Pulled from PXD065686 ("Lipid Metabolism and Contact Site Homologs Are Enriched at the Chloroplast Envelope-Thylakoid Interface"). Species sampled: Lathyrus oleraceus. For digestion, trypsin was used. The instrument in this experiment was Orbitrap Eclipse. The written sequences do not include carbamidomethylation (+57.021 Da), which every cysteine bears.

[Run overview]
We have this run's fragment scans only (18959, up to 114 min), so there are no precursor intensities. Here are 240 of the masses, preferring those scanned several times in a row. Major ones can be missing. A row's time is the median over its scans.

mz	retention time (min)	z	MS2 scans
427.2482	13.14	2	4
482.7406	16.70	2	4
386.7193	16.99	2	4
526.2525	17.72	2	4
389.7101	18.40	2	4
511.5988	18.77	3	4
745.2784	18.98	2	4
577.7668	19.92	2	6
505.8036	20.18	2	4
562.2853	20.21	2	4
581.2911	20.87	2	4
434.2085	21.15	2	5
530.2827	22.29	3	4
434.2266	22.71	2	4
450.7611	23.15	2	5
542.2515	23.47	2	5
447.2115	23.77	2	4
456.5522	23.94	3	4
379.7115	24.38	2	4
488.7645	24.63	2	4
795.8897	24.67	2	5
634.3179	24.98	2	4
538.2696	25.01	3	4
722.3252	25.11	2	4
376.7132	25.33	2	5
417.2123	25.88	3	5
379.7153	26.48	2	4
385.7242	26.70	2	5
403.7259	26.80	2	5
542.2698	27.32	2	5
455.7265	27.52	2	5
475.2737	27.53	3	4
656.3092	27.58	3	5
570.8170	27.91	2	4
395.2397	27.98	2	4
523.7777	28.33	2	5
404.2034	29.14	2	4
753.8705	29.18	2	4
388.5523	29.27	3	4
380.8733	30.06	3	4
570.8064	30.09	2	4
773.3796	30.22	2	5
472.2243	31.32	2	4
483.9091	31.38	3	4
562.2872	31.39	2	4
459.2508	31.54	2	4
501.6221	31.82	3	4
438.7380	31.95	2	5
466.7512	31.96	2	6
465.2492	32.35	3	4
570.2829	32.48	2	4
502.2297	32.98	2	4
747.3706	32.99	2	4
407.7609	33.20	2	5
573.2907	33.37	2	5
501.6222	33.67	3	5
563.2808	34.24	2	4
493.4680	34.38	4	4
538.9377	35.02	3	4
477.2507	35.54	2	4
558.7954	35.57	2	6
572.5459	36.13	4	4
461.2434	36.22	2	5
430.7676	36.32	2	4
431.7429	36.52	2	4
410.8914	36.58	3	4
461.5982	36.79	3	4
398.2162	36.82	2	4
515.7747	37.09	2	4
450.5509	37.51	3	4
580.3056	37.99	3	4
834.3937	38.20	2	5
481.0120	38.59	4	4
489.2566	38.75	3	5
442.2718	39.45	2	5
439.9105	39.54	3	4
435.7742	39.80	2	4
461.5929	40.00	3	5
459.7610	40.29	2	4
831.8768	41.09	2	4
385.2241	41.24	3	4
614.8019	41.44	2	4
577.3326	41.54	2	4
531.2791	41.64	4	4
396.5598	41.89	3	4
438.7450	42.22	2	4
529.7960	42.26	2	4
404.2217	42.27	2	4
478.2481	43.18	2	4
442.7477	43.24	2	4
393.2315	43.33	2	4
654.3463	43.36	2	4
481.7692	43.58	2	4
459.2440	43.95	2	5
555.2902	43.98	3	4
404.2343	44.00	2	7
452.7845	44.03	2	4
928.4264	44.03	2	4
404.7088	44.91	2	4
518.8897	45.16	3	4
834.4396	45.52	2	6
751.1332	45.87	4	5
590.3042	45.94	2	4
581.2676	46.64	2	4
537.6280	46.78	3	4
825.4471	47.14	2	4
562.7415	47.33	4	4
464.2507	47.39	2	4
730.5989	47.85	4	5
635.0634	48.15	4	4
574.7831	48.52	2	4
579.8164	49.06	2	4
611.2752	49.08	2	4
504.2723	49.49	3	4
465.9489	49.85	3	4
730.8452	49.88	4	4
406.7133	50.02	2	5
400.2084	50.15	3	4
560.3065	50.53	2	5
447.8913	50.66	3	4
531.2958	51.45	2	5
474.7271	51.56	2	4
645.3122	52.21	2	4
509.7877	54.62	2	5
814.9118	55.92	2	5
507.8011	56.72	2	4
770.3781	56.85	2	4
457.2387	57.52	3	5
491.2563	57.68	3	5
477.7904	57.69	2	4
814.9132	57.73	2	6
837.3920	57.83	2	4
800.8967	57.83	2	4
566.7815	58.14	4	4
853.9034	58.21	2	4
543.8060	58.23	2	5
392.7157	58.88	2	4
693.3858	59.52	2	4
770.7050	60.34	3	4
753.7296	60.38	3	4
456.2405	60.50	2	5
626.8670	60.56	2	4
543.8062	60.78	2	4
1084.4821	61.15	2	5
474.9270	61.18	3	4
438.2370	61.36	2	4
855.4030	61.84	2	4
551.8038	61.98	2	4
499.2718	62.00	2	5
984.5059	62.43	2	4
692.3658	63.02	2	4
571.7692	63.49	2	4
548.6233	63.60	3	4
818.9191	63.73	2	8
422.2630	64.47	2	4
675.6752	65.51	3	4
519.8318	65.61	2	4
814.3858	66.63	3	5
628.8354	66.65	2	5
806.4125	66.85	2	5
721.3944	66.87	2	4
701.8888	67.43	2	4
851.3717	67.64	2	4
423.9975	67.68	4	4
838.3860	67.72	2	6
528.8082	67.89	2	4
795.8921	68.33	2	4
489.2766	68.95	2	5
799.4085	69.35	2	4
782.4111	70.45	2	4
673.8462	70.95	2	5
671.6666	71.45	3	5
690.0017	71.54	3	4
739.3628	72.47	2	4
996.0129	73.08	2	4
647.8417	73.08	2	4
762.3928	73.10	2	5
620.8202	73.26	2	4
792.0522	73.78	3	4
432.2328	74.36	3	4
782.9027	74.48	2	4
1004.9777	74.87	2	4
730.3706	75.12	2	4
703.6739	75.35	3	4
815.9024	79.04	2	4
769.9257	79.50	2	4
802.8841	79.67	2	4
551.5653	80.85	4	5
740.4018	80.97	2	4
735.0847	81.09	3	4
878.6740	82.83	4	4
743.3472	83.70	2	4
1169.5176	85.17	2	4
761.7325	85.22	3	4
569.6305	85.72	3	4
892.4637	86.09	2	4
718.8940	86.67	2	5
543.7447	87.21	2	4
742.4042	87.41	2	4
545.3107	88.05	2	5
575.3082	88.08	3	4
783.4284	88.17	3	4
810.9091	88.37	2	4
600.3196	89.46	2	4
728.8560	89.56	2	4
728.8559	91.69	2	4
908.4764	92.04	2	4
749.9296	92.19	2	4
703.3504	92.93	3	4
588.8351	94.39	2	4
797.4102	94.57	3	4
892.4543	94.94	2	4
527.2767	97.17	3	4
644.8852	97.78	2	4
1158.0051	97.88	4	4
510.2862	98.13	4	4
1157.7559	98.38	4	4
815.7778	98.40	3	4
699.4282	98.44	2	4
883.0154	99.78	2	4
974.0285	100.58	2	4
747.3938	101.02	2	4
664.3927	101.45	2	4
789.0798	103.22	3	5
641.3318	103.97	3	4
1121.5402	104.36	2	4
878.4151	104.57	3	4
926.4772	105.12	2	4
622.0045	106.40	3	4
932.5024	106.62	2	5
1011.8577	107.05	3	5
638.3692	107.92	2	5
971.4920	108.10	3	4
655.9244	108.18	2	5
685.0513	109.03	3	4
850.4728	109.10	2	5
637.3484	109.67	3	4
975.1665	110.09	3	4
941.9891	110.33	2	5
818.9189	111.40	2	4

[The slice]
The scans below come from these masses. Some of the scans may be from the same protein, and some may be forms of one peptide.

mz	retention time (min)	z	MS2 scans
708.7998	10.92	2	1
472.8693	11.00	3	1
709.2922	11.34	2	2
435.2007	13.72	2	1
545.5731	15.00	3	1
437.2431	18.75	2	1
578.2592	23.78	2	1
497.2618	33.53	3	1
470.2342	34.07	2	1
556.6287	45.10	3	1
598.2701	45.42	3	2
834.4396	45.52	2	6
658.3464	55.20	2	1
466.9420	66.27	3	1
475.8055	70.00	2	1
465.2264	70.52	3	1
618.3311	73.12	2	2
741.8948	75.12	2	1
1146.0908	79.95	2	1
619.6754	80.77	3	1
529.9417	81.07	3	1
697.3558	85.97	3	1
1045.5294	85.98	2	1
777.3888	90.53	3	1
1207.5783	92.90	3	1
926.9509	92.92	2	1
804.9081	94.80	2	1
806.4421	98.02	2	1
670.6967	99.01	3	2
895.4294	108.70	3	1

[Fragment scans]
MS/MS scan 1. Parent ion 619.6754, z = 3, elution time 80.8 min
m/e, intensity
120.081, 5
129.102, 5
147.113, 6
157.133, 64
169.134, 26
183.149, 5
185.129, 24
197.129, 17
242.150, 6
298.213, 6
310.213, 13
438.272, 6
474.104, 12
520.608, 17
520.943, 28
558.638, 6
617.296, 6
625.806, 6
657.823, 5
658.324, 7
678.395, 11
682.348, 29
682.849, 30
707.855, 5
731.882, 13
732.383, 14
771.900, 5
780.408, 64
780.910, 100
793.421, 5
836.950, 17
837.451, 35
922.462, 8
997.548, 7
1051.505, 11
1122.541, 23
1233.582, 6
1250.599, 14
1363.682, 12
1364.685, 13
Interpretation: AILPVLQAEEDERFVK [99%]
Ions assigned: 147.113 y1, 197.129 y3(2+), 678.395 y5, 793.421 y6, 922.462 y7, 1051.505 y8, 1122.541 y9, 1250.599 y10, 625.806 y10(2+), 1363.682 y11, 682.348 y11(2+), 731.882 y12(2+), 780.408 y13(2+), 520.608 y13(3+), 836.950 y14(2+), 185.129 b2, 298.213 b3, 129.102 y1-H2O, 1233.582 y10-NH3, 617.296 y10-NH3(2+), 771.900 y13-NH3(2+), 157.133 a2, 242.150 internal-LQ, 310.213 internal-LPV, 438.272 internal-PVLQ, 120.081 F immonium, 520.943 y13(3+) isotope, 682.849 y11(2+) isotope, 732.383 y12(2+) isotope, 780.910 y13(2+) isotope, 1364.685 y11 isotope

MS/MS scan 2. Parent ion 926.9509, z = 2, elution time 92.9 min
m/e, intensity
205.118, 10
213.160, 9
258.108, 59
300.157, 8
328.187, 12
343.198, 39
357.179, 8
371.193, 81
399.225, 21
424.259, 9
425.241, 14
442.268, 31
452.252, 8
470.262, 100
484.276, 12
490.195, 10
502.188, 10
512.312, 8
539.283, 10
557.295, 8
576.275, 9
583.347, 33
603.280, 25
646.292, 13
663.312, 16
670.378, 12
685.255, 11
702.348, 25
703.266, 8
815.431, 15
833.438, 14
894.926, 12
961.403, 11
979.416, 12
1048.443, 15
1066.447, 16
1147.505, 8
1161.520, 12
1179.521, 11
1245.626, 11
Interpretation: AADLVISYLNNASDNSVS [90%]
Ions assigned: 205.118 y2, 258.108 b3, 371.193 b4, 470.262 b5, 583.347 b6, 670.378 b7, 833.438 b8, 452.252 b5-H2O, 815.431 b8-H2O, 343.198 a4, 442.268 a5, 213.160 internal-LV, 300.157 internal-ADL, 328.187 internal-DLV, 399.225 internal-ADLV

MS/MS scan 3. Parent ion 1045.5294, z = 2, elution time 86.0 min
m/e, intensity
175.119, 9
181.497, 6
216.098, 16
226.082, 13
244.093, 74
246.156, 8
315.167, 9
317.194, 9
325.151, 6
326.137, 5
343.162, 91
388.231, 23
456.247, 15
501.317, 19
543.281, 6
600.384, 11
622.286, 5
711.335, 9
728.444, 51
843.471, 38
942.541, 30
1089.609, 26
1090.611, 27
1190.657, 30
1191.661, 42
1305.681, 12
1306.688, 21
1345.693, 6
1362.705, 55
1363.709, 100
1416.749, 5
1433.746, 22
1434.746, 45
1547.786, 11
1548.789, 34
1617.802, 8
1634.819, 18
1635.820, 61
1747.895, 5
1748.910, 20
Interpretation: NEVLSNAGDTFVDGAVIAAAR [99%]
Ions assigned: 175.119 y1, 246.156 y2, 317.194 y3, 388.231 y4, 501.317 y5, 600.384 y6, 728.444 y8, 843.471 y9, 942.541 y10, 1089.609 y11, 1190.657 y12, 1305.681 y13, 1362.705 y14, 1433.746 y15, 1547.786 y16, 1634.819 y17, 1747.895 y18, 244.093 b2, 343.162 b3, 456.247 b4, 543.281 b5, 1617.802 y17-NH3, 226.082 b2-H2O, 325.151 b3-H2O, 326.137 b3-NH3, 711.335 b7-NH3, 216.098 a2, 315.167 a3, 1090.611 y11 isotope, 1191.661 y12 isotope

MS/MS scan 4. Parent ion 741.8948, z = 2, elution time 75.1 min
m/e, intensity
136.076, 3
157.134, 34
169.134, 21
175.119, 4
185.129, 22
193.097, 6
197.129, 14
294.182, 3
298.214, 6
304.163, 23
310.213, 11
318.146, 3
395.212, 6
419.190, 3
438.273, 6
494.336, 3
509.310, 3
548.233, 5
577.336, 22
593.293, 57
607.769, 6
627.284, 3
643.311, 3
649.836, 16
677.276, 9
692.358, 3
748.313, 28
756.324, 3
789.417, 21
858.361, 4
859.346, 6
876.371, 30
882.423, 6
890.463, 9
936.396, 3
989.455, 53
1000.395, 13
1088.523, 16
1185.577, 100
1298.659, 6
Against scan 1, the neutral mass is about 374.23 Da lighter. Shared peaks include scan 1's b2 and b3. Shifted by that mass: scan 1's y5 to 304.163 (y2 here), y6 to 419.190 (y3 here), y7 to 548.233 (y4 here), y8 to 677.276 (y5 here), y9 to 748.313 (y6 here).
Interpretation: AILPVLQAEEDER [99%]
Ions assigned: 175.119 y1, 304.163 y2, 419.190 y3, 548.233 y4, 677.276 y5, 748.313 y6, 876.371 y7, 989.455 y8, 1088.523 y9, 1185.577 y10, 593.293 y10(2+), 1298.659 y11, 649.836 y11(2+), 185.129 b2, 298.214 b3, 494.336 b5, 858.361 y7-H2O, 859.346 y7-NH3, 157.134 a2, 169.134 internal-PV-CO, 197.129 internal-PV, 310.213 internal-LPV, 438.273 internal-PVLQ, 509.310 internal-PVLQA

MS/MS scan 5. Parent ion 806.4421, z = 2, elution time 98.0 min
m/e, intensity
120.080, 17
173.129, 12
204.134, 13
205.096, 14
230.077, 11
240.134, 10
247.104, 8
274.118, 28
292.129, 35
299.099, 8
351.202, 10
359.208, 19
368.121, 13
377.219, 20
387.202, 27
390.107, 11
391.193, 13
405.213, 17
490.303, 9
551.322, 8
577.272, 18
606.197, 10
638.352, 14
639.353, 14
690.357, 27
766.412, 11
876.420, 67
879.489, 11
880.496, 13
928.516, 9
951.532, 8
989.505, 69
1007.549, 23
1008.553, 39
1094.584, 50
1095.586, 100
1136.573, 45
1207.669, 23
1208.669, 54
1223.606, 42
Interpretation: FGSIISGALQSSLFGK [99%]
Ions assigned: 204.134 y2, 351.202 y3, 551.322 y5, 638.352 y6, 766.412 y7, 879.489 y8, 1007.549 y10, 1094.584 y11, 1207.669 y12, 205.096 b2, 292.129 b3, 405.213 b4, 274.118 b3-H2O, 387.202 b4-H2O, 377.219 a4, 120.080 F immonium

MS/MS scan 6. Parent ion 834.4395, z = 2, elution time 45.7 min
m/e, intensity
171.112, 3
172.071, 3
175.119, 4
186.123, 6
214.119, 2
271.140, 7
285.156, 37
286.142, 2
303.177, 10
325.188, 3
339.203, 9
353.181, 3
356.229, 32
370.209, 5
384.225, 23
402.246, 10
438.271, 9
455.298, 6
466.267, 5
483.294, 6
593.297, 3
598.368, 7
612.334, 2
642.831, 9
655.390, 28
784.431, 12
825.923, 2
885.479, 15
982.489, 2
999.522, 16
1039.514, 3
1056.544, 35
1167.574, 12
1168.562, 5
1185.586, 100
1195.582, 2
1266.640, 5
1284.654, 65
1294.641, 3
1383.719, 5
Interpretation: LGNVVEGNTEGPVVQR [99%]
Ions assigned: 175.119 y1, 303.177 y2, 402.246 y3, 598.368 y5, 655.390 y6, 784.431 y7, 885.479 y8, 999.522 y9, 1056.544 y10, 1185.586 y11, 593.297 y11(2+), 1284.654 y12, 642.831 y12(2+), 1383.719 y13, 171.112 b2, 285.156 b3, 384.225 b4, 483.294 b5, 612.334 b6, 1167.574 b12, 1266.640 b13, 982.489 y9-NH3, 1039.514 y10-NH3, 1168.562 y11-NH3, 466.267 b5-NH3, 356.229 a4, 455.298 a5, 825.923 precursor-NH3(2+), 172.071 internal-GN, 186.123 internal-NV-CO, 214.119 internal-NV, 271.140 internal-GNV, 286.142 internal-VEG, 370.209 internal-GNVV

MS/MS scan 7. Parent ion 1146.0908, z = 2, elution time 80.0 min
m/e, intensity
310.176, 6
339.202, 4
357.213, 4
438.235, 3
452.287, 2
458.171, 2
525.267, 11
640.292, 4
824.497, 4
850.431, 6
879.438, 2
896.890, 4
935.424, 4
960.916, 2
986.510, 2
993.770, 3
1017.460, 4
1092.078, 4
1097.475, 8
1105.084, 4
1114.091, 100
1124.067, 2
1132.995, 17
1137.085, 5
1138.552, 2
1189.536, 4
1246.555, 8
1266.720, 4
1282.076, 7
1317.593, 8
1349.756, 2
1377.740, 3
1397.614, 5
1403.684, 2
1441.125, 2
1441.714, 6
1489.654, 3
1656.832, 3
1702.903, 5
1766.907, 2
Interpretation: AALTITPRPPEFM[Oxidation]PLDSGAYK [90%]
Ions assigned: 310.176 y2, 438.235 y4, 525.267 y5, 640.292 y6, 850.431 y8, 357.213 b4, 824.497 b8, 1766.907 b16, 1403.684 y13-CH4SO, 1656.832 y15-CH4SO, 339.202 b4-H2O, 452.287 b5-H2O, 1114.091 precursor-CH4SO(2+), 1137.085 precursor-H2O(2+)

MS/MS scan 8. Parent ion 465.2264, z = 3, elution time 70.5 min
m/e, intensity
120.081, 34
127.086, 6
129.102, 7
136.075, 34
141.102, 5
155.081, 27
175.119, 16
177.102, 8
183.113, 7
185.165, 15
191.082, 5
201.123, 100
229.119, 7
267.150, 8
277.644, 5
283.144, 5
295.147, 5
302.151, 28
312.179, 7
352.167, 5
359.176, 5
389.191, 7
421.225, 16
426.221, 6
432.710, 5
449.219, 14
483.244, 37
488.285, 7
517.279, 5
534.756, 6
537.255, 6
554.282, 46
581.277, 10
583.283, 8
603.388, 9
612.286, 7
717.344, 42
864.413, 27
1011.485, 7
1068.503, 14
Interpretation: DLPGFFYAGNHR [99%]
Ions assigned: 175.119 y1, 312.179 y2, 426.221 y3, 483.244 y4, 554.282 y5, 277.644 y5(2+), 717.344 y6, 359.176 y6(2+), 864.413 y7, 432.710 y7(2+), 1011.485 y8, 1068.503 y9, 534.756 y9(2+), 583.283 y10(2+), 389.191 y10(3+), 229.119 b2, 537.255 y5-NH3, 201.123 a2, 127.086 internal-PG-CO, 155.081 internal-PG, 267.150 internal-FF-CO, 295.147 internal-FF, 302.151 internal-PGF, 352.167 internal-GFF, 449.219 internal-PGFF, 612.286 internal-PGFFY, 120.081 F immonium, 136.075 Y immonium

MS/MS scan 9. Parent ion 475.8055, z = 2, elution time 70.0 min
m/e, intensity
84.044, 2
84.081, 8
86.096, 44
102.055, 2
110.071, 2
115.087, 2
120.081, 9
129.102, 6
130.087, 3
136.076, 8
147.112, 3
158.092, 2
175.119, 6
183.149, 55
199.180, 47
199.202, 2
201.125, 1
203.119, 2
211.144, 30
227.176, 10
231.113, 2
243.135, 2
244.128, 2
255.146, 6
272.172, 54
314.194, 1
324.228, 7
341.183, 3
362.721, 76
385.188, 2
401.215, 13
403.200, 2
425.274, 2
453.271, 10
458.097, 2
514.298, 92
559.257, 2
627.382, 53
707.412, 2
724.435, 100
Interpretation: LLPLIEPR [99%]
Ions assigned: 175.119 y1, 272.172 y2, 401.215 y3, 514.298 y4, 627.382 y5, 314.194 y5(2+), 724.435 y6, 362.721 y6(2+), 227.176 b2, 324.228 b3, 158.092 y1-NH3, 255.146 y2-NH3, 707.412 y6-NH3, 199.180 a2, 183.149 internal-LP-CO, 211.144 internal-LP, 243.135 internal-IE, 453.271 internal-PLIE, 84.044 E-H2O immonium, 86.096 L/I immonium, 102.055 E immonium

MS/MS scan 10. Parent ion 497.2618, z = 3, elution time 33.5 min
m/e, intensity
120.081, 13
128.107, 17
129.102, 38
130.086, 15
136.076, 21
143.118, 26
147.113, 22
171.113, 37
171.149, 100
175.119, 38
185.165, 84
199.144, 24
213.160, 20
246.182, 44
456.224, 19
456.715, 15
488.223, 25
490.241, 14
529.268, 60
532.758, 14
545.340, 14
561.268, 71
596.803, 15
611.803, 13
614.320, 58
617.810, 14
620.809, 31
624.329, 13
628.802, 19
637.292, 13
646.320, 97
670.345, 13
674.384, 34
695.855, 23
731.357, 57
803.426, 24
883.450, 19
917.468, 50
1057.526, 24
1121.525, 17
Interpretation: VVGLGM[Oxidation]NEEELKR [99%]
Ions assigned: 175.119 y1, 545.340 y4, 674.384 y5, 803.426 y6, 917.468 y7, 532.758 y8(2+), 1121.525 y9, 561.268 y9(2+), 617.810 y10(2+), 646.320 y11(2+), 695.855 y12(2+), 199.144 b2, 1057.526 y9-CH4SO, 529.268 y9-CH4SO(2+), 614.320 y11-CH4SO(2+), 171.149 a2, 143.118 internal-GL-CO, 171.113 internal-GL

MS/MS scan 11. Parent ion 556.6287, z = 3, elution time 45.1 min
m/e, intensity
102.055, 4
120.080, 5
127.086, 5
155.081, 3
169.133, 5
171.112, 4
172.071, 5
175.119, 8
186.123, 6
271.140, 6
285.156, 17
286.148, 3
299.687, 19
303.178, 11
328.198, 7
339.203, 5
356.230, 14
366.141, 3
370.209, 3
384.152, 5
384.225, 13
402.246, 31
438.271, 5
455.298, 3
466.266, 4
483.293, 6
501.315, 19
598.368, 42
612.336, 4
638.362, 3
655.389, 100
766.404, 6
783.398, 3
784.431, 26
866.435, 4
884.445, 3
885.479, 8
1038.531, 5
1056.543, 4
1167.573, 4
Same neutral mass as scan 6, at another charge. The peaks in common include that scan's y1, y2, y3, y5, y6, y7, y8 and y10.
Interpretation: LGNVVEGNTEGPVVQR [99%]
Ions assigned: 175.119 y1, 303.178 y2, 402.246 y3, 501.315 y4, 598.368 y5, 299.687 y5(2+), 655.389 y6, 328.198 y6(2+), 784.431 y7, 885.479 y8, 1056.543 y10, 171.112 b2, 285.156 b3, 384.225 b4, 483.293 b5, 612.336 b6, 783.398 b8, 884.445 b9, 1167.573 b12, 286.148 y2-NH3, 638.362 y6-NH3, 1038.531 y10-H2O, 466.266 b5-NH3, 866.435 b9-H2O, 356.230 a4, 455.298 a5, 127.086 internal-GP-CO, 155.081 internal-GP, 172.071 internal-GN, 271.140 internal-GNV, 370.209 internal-GNVV, 102.055 E immonium

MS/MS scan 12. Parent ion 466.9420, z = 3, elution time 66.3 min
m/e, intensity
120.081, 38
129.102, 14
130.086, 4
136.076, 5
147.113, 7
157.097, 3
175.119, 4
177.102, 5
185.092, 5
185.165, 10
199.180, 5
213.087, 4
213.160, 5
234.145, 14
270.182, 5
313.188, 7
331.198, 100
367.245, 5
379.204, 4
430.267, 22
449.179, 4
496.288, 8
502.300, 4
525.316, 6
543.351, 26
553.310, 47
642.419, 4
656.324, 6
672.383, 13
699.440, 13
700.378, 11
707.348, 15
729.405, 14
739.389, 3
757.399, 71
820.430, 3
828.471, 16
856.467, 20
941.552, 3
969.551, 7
Interpretation: RPLEGFGVLVPSK [99%]
Ions assigned: 147.113 y1, 234.145 y2, 331.198 y3, 430.267 y4, 543.351 y5, 642.419 y6, 699.440 y7, 367.245 b3, 496.288 b4, 553.310 b5, 700.378 b6, 757.399 b7, 379.204 b7(2+), 856.467 b8, 969.551 b9, 129.102 y1-H2O, 130.086 y1-NH3, 313.188 y3-H2O, 157.097 y3-H2O(2+), 175.119 b3-H2O(2+), 739.389 b7-H2O, 525.316 a5, 672.383 a6, 729.405 a7, 828.471 a8, 941.552 a9, 185.092 internal-PS, 185.165 internal-VL-CO, 213.160 internal-VL, 270.182 internal-GVL, 120.081 F immonium

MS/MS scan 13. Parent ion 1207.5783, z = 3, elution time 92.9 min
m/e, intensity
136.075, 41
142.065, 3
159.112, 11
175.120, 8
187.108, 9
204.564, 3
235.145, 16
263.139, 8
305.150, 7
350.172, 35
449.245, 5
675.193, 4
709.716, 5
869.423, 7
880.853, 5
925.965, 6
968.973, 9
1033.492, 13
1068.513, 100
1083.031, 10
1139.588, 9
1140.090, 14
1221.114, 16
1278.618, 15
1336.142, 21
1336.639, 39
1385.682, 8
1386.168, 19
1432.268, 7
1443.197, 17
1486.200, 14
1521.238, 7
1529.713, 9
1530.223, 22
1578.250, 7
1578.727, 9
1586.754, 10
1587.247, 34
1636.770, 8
Interpretation: SVYVNSSNVDDYLVESITRPAQDPNAGEVYYR [90%]
Ions assigned: 175.120 y1, 1068.513 y9, 968.973 y17(2+), 1033.492 y18(2+), 1083.031 y19(2+), 1139.588 y20(2+), 1221.114 y21(2+), 1278.618 y22(2+), 1336.142 y23(2+), 1385.682 y24(2+), 1486.200 y26(2+), 1529.713 y27(2+), 1586.754 y28(2+), 187.108 b2, 350.172 b3, 449.245 b4, 1521.238 y27-NH3(2+), 1578.250 y28-NH3(2+), 159.112 a2, 235.145 internal-VY-CO, 263.139 internal-VY, 136.075 Y immonium, 1140.090 y20(2+) isotope, 1336.639 y23(2+) isotope, 1530.223 y27(2+) isotope, 1587.247 y28(2+) isotope

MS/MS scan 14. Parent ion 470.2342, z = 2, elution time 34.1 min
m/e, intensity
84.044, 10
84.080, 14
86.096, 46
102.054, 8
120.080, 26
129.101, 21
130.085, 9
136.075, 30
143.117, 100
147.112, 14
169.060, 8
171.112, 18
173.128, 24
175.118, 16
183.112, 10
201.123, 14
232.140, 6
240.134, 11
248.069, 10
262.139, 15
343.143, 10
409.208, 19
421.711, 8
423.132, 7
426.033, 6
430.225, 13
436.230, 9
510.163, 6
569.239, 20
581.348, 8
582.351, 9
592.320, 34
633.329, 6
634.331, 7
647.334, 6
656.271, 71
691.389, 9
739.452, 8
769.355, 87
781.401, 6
Interpretation: AVISCFDK [99%]
Ions assigned: 147.112 y1, 262.139 y2, 409.208 y3, 569.239 y4, 656.271 y5, 769.355 y6, 171.112 b2, 129.101 y1-H2O, 130.085 y1-NH3, 143.117 a2, 173.128 internal-IS-CO, 183.112 internal-IS-H2O, 201.123 internal-IS, 248.069 internal-SC, 423.132 internal-CFD, 510.163 internal-SCFD, 84.080 K-NH3 immonium, 86.096 L/I immonium, 120.080 F immonium

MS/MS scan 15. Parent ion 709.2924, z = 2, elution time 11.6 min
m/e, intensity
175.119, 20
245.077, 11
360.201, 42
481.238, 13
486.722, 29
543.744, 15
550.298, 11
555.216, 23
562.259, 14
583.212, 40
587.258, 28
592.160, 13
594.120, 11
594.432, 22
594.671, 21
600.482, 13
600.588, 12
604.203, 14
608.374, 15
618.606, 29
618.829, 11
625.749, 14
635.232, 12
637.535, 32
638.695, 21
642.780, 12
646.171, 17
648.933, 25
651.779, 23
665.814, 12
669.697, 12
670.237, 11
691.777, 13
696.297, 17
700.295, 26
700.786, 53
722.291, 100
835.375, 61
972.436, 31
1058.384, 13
Interpretation: DESNHICSN[Deamidated]GQR [99%]
Ions assigned: 175.119 y1, 360.201 y3, 562.259 y5, 722.291 y6, 835.375 y7, 972.436 y8, 486.722 y8(2+), 543.744 y9(2+), 587.258 y10(2+), 651.779 y11(2+), 245.077 b2, 583.212 b5, 696.297 b6, 1058.384 b9, 642.780 y11-H2O(2+), 555.216 a5, 700.295 precursor-H2O(2+), 700.786 precursor-NH3(2+)

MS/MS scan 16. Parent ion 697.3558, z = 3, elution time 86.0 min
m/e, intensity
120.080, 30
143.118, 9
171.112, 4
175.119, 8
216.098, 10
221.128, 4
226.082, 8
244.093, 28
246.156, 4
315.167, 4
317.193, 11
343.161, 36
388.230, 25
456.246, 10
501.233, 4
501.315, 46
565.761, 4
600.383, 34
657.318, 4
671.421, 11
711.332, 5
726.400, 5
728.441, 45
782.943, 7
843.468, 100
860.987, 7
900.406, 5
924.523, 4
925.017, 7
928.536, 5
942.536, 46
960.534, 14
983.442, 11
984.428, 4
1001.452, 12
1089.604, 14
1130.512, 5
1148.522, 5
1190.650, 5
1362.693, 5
The same neutral mass as scan 3, in a different charge state and at about the same time. The peaks in common include that scan's y5, y6, y8, y9, y10, y11, y12 and y14.
Interpretation: NEVLSNAGDTFVDGAVIAAAR [99%]
Ions assigned: 175.119 y1, 246.156 y2, 317.193 y3, 388.230 y4, 501.315 y5, 600.383 y6, 671.421 y7, 728.441 y8, 843.468 y9, 942.536 y10, 1089.604 y11, 1190.650 y12, 1362.693 y14, 244.093 b2, 343.161 b3, 456.246 b4, 657.318 b6, 900.406 b9, 1001.452 b10, 1148.522 b11, 924.523 y10-H2O, 226.082 b2-H2O, 711.332 b7-NH3, 983.442 b10-H2O, 984.428 b10-NH3, 1130.512 b11-H2O, 216.098 a2, 315.167 a3, 143.118 internal-AV-CO, 171.112 internal-AV, 120.080 F immonium

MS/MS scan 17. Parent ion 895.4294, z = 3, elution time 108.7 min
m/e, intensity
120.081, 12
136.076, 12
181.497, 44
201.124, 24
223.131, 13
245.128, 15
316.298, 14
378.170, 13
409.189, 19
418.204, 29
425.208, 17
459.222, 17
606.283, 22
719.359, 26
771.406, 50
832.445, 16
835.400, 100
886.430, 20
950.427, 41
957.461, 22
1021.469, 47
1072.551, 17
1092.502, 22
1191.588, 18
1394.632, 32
Interpretation: EVVDYLIDPFVGGTSAADPESLSM[Oxidation]R [90%]
Ions assigned: 409.189 y3, 835.400 y7, 418.204 y7(2+), 950.427 y8, 1021.469 y9, 1092.502 y10, 1394.632 y14, 606.283 b5, 719.359 b6, 832.445 b7, 1191.588 b10, 771.406 y7-CH4SO, 886.430 y8-CH4SO, 957.461 y9-CH4SO, 425.208 b4-H2O, 201.124 a2, 245.128 internal-PF, 459.222 internal-DPFV, 120.081 F immonium, 136.076 Y immonium

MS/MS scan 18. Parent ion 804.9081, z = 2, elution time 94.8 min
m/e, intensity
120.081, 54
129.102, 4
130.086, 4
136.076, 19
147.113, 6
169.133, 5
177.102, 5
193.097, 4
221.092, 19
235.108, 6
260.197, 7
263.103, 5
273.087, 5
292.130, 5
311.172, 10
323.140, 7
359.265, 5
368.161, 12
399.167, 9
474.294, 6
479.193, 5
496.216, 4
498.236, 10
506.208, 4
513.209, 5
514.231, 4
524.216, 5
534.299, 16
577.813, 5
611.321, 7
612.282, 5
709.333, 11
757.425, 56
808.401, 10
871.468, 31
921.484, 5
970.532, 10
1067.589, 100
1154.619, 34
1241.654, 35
Interpretation: YGFSSPVNPWDVIK [99%]
Ions assigned: 147.113 y1, 260.197 y2, 359.265 y3, 474.294 y4, 757.425 y6, 871.468 y7, 970.532 y8, 1067.589 y9, 534.299 y9(2+), 1154.619 y10, 577.813 y10(2+), 1241.654 y11, 221.092 b2, 368.161 b3, 129.102 y1-H2O, 130.086 y1-NH3, 524.216 b5-H2O, 193.097 a2, 235.108 internal-FS, 292.130 internal-GFS, 311.172 internal-PVN, 399.167 internal-PWD, 498.236 internal-PWDV, 513.209 internal-NPWD, 611.321 internal-PWDVI, 709.333 internal-PVNPWD, 120.081 F immonium, 136.076 Y immonium

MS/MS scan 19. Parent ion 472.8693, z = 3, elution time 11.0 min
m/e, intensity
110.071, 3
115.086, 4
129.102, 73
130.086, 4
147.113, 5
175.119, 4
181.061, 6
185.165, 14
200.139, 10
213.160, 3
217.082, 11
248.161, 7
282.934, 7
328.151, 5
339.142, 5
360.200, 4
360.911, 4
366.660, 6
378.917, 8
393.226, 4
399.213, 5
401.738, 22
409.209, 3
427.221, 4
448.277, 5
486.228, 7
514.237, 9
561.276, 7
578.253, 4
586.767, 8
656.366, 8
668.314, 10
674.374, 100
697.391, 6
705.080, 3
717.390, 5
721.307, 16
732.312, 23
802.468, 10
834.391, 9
Compared with scan 15, the neutral mass is about 0.98 Da lighter. The peaks in common include that scan's y1 and y3. Shifted by that mass, divided by the ion's charge: scan 15's y5 to 561.276, y6 to 721.307, y7 to 834.391, y8(2+) to 486.228, y10(2+) to 586.767.
Interpretation: DESNHICSNGQR [99%]
Ions assigned: 175.119 y1, 360.200 y3, 561.276 y5, 721.307 y6, 834.391 y7, 486.228 y8(2+), 586.767 y10(2+), 578.253 y10-NH3(2+), 217.082 a2, 110.071 H immonium

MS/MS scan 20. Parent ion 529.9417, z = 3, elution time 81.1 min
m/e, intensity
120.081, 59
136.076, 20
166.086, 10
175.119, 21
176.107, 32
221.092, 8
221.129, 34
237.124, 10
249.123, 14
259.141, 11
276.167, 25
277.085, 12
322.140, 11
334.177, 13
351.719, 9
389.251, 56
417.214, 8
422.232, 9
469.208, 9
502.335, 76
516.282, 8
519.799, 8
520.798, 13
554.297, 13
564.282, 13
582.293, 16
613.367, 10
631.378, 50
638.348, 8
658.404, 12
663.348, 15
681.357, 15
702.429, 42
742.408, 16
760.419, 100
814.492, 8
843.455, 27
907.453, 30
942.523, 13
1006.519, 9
Interpretation: FTYGLVM[Oxidation]EEIITR [99%]
Ions assigned: 175.119 y1, 276.167 y2, 389.251 y3, 502.335 y4, 631.378 y5, 760.419 y6, 907.453 y7, 1006.519 y8, 249.123 b2, 469.208 b4, 582.293 b5, 681.357 b6, 259.141 y2-NH3, 613.367 y5-H2O, 742.408 y6-H2O, 843.455 y7-CH4SO, 942.523 y8-CH4SO, 564.282 b5-H2O, 663.348 b6-H2O, 221.129 a2, 554.297 a5, 221.092 internal-YG, 277.085 internal-M[Oxidation]E, 322.140 internal-TYG, 334.177 internal-YGL, 417.214 internal-GLVM[Oxidation], 120.081 F immonium, 136.076 Y immonium

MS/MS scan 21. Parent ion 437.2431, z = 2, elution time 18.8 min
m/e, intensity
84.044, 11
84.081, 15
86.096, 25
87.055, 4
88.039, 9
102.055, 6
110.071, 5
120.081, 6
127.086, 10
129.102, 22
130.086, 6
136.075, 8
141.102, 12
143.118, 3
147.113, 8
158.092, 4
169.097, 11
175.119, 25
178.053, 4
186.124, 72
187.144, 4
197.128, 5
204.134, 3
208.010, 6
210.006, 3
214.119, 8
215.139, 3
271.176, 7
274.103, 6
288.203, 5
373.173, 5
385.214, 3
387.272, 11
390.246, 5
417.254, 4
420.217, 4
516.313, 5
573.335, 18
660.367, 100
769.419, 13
Interpretation: NVSGEVIR [99%]
Ions assigned: 175.119 y1, 288.203 y2, 387.272 y3, 516.313 y4, 573.335 y5, 660.367 y6, 214.119 b2, 158.092 y1-NH3, 271.176 y2-NH3, 87.055 a1, 186.124 a2, 274.103 internal-SGE, 373.173 internal-VSGE, 84.044 E-H2O immonium, 86.096 L/I immonium, 102.055 E immonium

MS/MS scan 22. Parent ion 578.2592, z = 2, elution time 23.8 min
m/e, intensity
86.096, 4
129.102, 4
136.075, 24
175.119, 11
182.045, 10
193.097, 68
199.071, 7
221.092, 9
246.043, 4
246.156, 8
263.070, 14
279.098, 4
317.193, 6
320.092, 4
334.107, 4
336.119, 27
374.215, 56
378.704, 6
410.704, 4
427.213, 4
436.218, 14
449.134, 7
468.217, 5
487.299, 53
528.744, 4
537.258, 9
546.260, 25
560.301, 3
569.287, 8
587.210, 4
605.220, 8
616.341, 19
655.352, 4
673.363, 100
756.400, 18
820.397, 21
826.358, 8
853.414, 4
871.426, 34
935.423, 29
Interpretation: GYN[Deamidated]M[Oxidation]GEIGAAR [99%]
Ions assigned: 175.119 y1, 246.156 y2, 317.193 y3, 374.215 y4, 487.299 y5, 616.341 y6, 673.363 y7, 820.397 y8, 410.704 y8(2+), 935.423 y9, 468.217 y9(2+), 221.092 b2, 336.119 b3, 655.352 y7-H2O, 756.400 y8-CH4SO, 378.704 y8-CH4SO(2+), 871.426 y9-CH4SO, 436.218 y9-CH4SO(2+), 605.220 b6-CH4SO, 193.097 a2, 546.260 precursor-CH4SO(2+), 263.070 internal-N[Deamidated]M[Oxidation], 279.098 internal-YN[Deamidated], 320.092 internal-N[Deamidated]M[Oxidation]G, 334.107 internal-M[Oxidation]GE, 449.134 internal-N[Deamidated]M[Oxidation]GE, 86.096 L/I immonium, 136.075 Y immonium

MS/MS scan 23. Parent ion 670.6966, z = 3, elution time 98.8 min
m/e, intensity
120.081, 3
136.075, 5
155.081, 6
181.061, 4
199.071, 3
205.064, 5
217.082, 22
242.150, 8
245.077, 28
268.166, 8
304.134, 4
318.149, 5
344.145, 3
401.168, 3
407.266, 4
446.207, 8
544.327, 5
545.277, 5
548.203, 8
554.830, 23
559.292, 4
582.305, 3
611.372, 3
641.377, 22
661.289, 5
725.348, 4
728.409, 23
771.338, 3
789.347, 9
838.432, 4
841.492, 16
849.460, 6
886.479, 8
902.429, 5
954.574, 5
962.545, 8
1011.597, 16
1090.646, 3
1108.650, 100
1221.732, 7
Interpretation: DEVGM[Oxidation]LQIPGLISPHFLK [99%]
Ions assigned: 407.266 y3, 544.327 y4, 641.377 y5, 728.409 y6, 841.492 y7, 954.574 y8, 1011.597 y9, 1108.650 y10, 554.830 y10(2+), 1221.732 y11, 611.372 y11(2+), 245.077 b2, 344.145 b3, 401.168 b4, 548.203 b5, 661.289 b6, 789.347 b7, 902.429 b8, 1090.646 y10-H2O, 725.348 b7-CH4SO, 771.338 b7-H2O, 838.432 b8-CH4SO, 217.082 a2, 155.081 internal-PG, 205.064 internal-GM[Oxidation], 242.150 internal-LQ, 268.166 internal-IPG, 304.134 internal-VGM[Oxidation], 318.149 internal-GM[Oxidation]L, 446.207 internal-GM[Oxidation]LQ, 120.081 F immonium

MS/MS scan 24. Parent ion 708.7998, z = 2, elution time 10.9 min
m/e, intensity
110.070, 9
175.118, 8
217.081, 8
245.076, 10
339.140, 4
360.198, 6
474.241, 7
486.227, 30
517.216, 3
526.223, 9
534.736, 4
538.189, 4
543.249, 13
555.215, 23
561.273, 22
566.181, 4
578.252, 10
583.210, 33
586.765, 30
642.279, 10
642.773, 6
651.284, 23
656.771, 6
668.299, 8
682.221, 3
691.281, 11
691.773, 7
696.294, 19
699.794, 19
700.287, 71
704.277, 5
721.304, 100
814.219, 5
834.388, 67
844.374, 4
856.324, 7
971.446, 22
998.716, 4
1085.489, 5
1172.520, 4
The same neutral mass as scan 19, in a different charge state and at about the same time. The peaks in common include scan 19's y1, y3, y5, y6, y7, y8(2+) and y10(2+).
Interpretation: DESNHICSNGQR [99%]
Ions assigned: 175.118 y1, 360.198 y3, 474.241 y4, 561.273 y5, 721.304 y6, 834.388 y7, 971.446 y8, 486.227 y8(2+), 1085.489 y9, 543.249 y9(2+), 1172.520 y10, 586.765 y10(2+), 651.284 y11(2+), 245.076 b2, 583.210 b5, 696.294 b6, 856.324 b7, 704.277 y6-NH3, 534.736 y9-NH3(2+), 578.252 y10-NH3(2+), 642.279 y11-H2O(2+), 642.773 y11-NH3(2+), 566.181 b5-NH3, 217.081 a2, 555.215 a5, 668.299 a6, 699.794 precursor-H2O(2+), 700.287 precursor-NH3(2+), 339.140 internal-SNH, 110.070 H immonium

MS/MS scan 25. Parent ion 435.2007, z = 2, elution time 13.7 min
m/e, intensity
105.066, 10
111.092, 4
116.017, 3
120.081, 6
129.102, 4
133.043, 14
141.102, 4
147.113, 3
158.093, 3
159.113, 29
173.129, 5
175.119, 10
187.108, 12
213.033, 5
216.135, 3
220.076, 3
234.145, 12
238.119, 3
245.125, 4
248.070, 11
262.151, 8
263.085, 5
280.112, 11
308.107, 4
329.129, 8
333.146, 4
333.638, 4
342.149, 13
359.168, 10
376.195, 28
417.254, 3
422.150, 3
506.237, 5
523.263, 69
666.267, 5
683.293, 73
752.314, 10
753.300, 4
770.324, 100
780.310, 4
Interpretation: VSCFNSR [99%]
Ions assigned: 175.119 y1, 262.151 y2, 376.195 y3, 523.263 y4, 683.293 y5, 342.149 y5(2+), 770.324 y6, 187.108 b2, 158.093 y1-NH3, 245.125 y2-NH3, 359.168 y3-NH3, 506.237 y4-NH3, 666.267 y5-NH3, 333.146 y5-H2O(2+), 333.638 y5-NH3(2+), 752.314 y6-H2O, 753.300 y6-NH3, 329.129 b3-H2O, 159.113 a2, 220.076 internal-SC-CO, 248.070 internal-SC, 280.112 internal-CF-CO, 308.107 internal-CF, 422.150 internal-CFN, 120.081 F immonium, 133.043 C(cam) immonium

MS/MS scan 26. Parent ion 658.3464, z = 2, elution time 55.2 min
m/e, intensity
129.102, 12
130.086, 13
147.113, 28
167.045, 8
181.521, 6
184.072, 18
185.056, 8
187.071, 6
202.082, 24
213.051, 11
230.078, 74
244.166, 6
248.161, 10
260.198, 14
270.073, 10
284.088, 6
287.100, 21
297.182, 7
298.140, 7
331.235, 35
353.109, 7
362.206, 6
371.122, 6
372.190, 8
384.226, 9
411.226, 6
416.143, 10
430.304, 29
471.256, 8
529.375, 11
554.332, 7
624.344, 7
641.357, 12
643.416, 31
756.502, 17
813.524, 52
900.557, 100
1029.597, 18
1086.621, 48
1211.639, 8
Interpretation: NDGESGLNVVAIK [99%]
Ions assigned: 147.113 y1, 260.198 y2, 331.235 y3, 430.304 y4, 529.375 y5, 643.416 y6, 756.502 y7, 813.524 y8, 900.557 y9, 1029.597 y10, 1086.621 y11, 230.078 b2, 287.100 b3, 416.143 b4, 129.102 y1-H2O, 130.086 y1-NH3, 213.051 b2-NH3, 270.073 b3-NH3, 202.082 a2, 187.071 internal-GE, 372.190 internal-SGLN, 384.226 internal-GLNV

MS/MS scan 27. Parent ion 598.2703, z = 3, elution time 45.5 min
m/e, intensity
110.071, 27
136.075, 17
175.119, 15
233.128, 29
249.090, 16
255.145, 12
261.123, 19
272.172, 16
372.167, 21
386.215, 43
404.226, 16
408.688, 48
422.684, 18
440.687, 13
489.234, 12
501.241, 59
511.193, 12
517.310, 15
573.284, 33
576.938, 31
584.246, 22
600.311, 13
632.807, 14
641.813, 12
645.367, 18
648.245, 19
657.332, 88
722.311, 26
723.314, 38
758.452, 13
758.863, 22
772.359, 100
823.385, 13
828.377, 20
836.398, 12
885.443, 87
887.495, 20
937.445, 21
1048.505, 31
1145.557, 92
Interpretation: M[Oxidation]EYAHPYLDGVDNPR [99%]
Ions assigned: 175.119 y1, 272.172 y2, 386.215 y3, 501.241 y4, 600.311 y5, 657.332 y6, 772.359 y7, 885.443 y8, 1048.505 y9, 1145.557 y10, 573.284 y10(2+), 641.813 y11(2+), 758.863 y13(2+), 823.385 y14(2+), 648.245 b5, 255.145 y2-NH3, 632.807 y11-H2O(2+), 584.246 b5-CH4SO, 249.090 a2, 576.938 precursor-CH4SO(3+), 233.128 internal-PY-CO, 261.123 internal-PY, 372.167 internal-YAH, 489.234 internal-PYLD, 110.071 H immonium, 136.075 Y immonium

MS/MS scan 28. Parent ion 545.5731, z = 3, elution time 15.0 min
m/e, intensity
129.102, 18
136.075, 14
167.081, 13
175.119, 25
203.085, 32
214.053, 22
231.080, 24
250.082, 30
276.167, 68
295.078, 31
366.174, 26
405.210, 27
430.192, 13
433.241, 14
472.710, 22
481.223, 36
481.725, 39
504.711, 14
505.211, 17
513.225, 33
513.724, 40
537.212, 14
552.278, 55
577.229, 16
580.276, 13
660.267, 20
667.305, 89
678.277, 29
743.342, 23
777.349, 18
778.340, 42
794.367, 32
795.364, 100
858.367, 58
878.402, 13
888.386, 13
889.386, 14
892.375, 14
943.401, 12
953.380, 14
Interpretation: KGDEM[Oxidation]TVDYM[Oxidation]SAQK [99%]
Ions assigned: 433.241 y4, 580.276 y5, 743.342 y6, 858.367 y7, 430.192 b4, 577.229 b5, 678.277 b6, 777.349 b7, 892.375 b8, 129.102 y1-H2O, 794.367 y7-CH4SO, 660.267 b6-H2O, 136.075 Y immonium

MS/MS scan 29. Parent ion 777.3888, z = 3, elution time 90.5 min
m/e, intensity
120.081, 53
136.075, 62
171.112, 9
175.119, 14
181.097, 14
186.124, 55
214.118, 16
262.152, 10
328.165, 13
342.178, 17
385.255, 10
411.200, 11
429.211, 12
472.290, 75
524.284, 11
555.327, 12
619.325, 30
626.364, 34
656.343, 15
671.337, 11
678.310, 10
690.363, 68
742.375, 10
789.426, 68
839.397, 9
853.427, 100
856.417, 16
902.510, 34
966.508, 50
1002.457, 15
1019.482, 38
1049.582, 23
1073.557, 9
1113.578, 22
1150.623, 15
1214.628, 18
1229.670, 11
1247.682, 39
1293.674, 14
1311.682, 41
Interpretation: NVQSLEANYPTFLYAM[Oxidation]PISR [99%]
Ions assigned: 175.119 y1, 262.152 y2, 472.290 y4, 619.325 y5, 690.363 y6, 853.427 y7, 966.508 y8, 1113.578 y9, 1214.628 y10, 1311.682 y11, 656.343 y11(2+), 214.118 b2, 342.178 b3, 429.211 b4, 671.337 b6, 742.375 b7, 856.417 b8, 1019.482 b9, 555.327 y5-CH4SO, 626.364 y6-CH4SO, 789.426 y7-CH4SO, 902.510 y8-CH4SO, 1049.582 y9-CH4SO, 1150.623 y10-CH4SO, 1247.682 y11-CH4SO, 1293.674 y11-H2O, 411.200 b4-H2O, 524.284 b5-H2O, 839.397 b8-NH3, 1002.457 b9-NH3, 186.124 a2, 120.081 F immonium, 136.075 Y immonium

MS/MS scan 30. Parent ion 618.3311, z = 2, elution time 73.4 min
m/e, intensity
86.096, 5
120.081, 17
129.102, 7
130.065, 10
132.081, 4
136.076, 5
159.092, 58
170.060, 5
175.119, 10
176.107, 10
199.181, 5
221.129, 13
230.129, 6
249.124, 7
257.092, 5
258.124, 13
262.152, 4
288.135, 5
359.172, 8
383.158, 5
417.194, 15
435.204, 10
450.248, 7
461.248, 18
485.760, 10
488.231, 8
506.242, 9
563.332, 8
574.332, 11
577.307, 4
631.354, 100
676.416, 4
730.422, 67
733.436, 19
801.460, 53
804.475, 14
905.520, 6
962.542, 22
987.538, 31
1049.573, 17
Interpretation: FTWAVGIAQSR [99%]
Ions assigned: 175.119 y1, 262.152 y2, 461.248 y4, 574.332 y5, 631.354 y6, 730.422 y7, 801.460 y8, 987.538 y9, 249.124 b2, 435.204 b3, 506.242 b4, 485.760 y9-NH3(2+), 417.194 b3-H2O, 488.231 b4-H2O, 221.129 a2, 230.129 internal-WA-CO, 258.124 internal-WA, 288.135 internal-TW, 359.172 internal-TWA, 86.096 L/I immonium, 120.081 F immonium, 159.092 W immonium
Further peaks fit a co-eluting peptide: WSGTAGLIFQR [z=2] - 450.248 y3, 563.332 y4, 676.416 y5, 733.436 y6, 804.475 y7, 905.520 y8, 962.542 y9, 1049.573 y10

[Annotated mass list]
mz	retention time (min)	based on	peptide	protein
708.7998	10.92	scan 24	DESNHICSNGQR	TOC75
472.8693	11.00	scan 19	DESNHICSNGQR	TOC75
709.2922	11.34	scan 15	DESNHICSN[Deamidated]GQR	TOC75
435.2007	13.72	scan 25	VSCFNSR	TOC75
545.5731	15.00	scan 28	KGDEM[Oxidation]TVDYM[Oxidation]SAQK	Protein PLASTID TRANSCRIPTIONALLY ACTIVE 14 (A0A9D5BM73)
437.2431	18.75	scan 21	NVSGEVIR	Uncharacterized protein (A0A9D5ABX6)
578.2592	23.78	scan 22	GYN[Deamidated]M[Oxidation]GEIGAAR	TOC75
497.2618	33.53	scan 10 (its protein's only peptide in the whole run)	VVGLGM[Oxidation]NEEELKR	Methyltransferase type 11 domain-containing protein (A0A9D5BEE6) (rests on one peptide)
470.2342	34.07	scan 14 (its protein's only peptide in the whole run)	AVISCFDK	4-hydroxy-tetrahydrodipicolinate reductase (A0A9D4XFA7) (rests on one peptide)
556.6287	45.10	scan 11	LGNVVEGNTEGPVVQR	TOC75
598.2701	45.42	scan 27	M[Oxidation]EYAHPYLDGVDNPR	TOC75
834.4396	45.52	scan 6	LGNVVEGNTEGPVVQR	TOC75
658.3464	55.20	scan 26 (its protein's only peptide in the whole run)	NDGESGLNVVAIK	BED-type domain-containing protein (A0A9D4WP06) (rests on one peptide)
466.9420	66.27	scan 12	RPLEGFGVLVPSK	Protoporphyrinogen oxidase (A0A9D4Y5T2)
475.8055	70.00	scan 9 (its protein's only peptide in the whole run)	LLPLIEPR	Uncharacterized protein (A0A9D5A2V5) (rests on one peptide)
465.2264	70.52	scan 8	DLPGFFYAGNHR	Protoporphyrinogen oxidase (A0A9D4Y5T2)
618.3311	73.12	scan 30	FTWAVGIAQSR	Protein PLASTID TRANSCRIPTIONALLY ACTIVE 14 (A0A9D5BM73)
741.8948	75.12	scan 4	AILPVLQAEEDER	NADH dehydrogenase [ubiquinone] 1 alpha subcomplex subunit 13 (A0A9D5A6W5)
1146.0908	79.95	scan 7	AALTITPRPPEFM[Oxidation]PLDSGAYK	Single-stranded DNA-binding protein WHY1, chloroplastic (A0A9D4XJA7)
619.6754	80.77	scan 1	AILPVLQAEEDERFVK	NADH dehydrogenase [ubiquinone] 1 alpha subcomplex subunit 13 (A0A9D5A6W5)
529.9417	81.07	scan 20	FTYGLVM[Oxidation]EEIITR	TOC75
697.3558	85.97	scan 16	NEVLSNAGDTFVDGAVIAAAR	Protein PLASTID TRANSCRIPTIONALLY ACTIVE 14 (A0A9D5BM73)
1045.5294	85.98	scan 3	NEVLSNAGDTFVDGAVIAAAR	Protein PLASTID TRANSCRIPTIONALLY ACTIVE 14 (A0A9D5BM73)
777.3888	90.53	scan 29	NVQSLEANYPTFLYAM[Oxidation]PISR	Lycopene epsilon cyclase (A0A9D5GYP2)
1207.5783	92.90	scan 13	SVYVNSSNVDDYLVESITRPAQDPNAGEVYYR	AB hydrolase-1 domain-containing protein (A0A9D5AN98)
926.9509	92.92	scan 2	AADLVISYLNNASDNSVS	Protoporphyrinogen oxidase (A0A9D4Y5T2)
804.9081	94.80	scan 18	YGFSSPVNPWDVIK	Protein PLASTID TRANSCRIPTIONALLY ACTIVE 14 (A0A9D5BM73)
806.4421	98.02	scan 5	FGSIISGALQSSLFGK	Protoporphyrinogen oxidase (A0A9D4Y5T2)
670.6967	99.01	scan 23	DEVGM[Oxidation]LQIPGLISPHFLK	DM2 domain-containing protein (A0A9D5AYQ2)
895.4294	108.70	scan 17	EVVDYLIDPFVGGTSAADPESLSM[Oxidation]R	Protoporphyrinogen oxidase (A0A9D4Y5T2)

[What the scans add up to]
- Scans 1 and 4: 2 peptides of NADH dehydrogenase [ubiquinone] 1 alpha subcomplex subunit 13 (KIW84_063502, A0A9D5A6W5). These scans cover residues 84-99 of its 143 residues.
- Scans 2, 5, 8, 12 and 17: 5 peptides of Protoporphyrinogen oxidase (KIW84_035326, A0A9D4Y5T2). These scans cover residues 167-191, 204-219, 348-360, 459-470 and 485-502 of its 502 residues.
- Scans 3, 16, 18, 28 and 30: 4 peptides of Protein PLASTID TRANSCRIPTIONALLY ACTIVE 14 (KIW84_014193, A0A9D5BM73). These scans cover residues 248-258, 314-327, 335-348 and 376-396 of its 482 residues.
- Scans 6, 11, 15, 19, 20, 22, 24, 25 and 27: 6 peptides of Protein TOC75, chloroplastic (TOC75, Q43715). These scans cover residues 368-383, 505-519, 525-531, 570-594 and 716-726 of its 809 residues.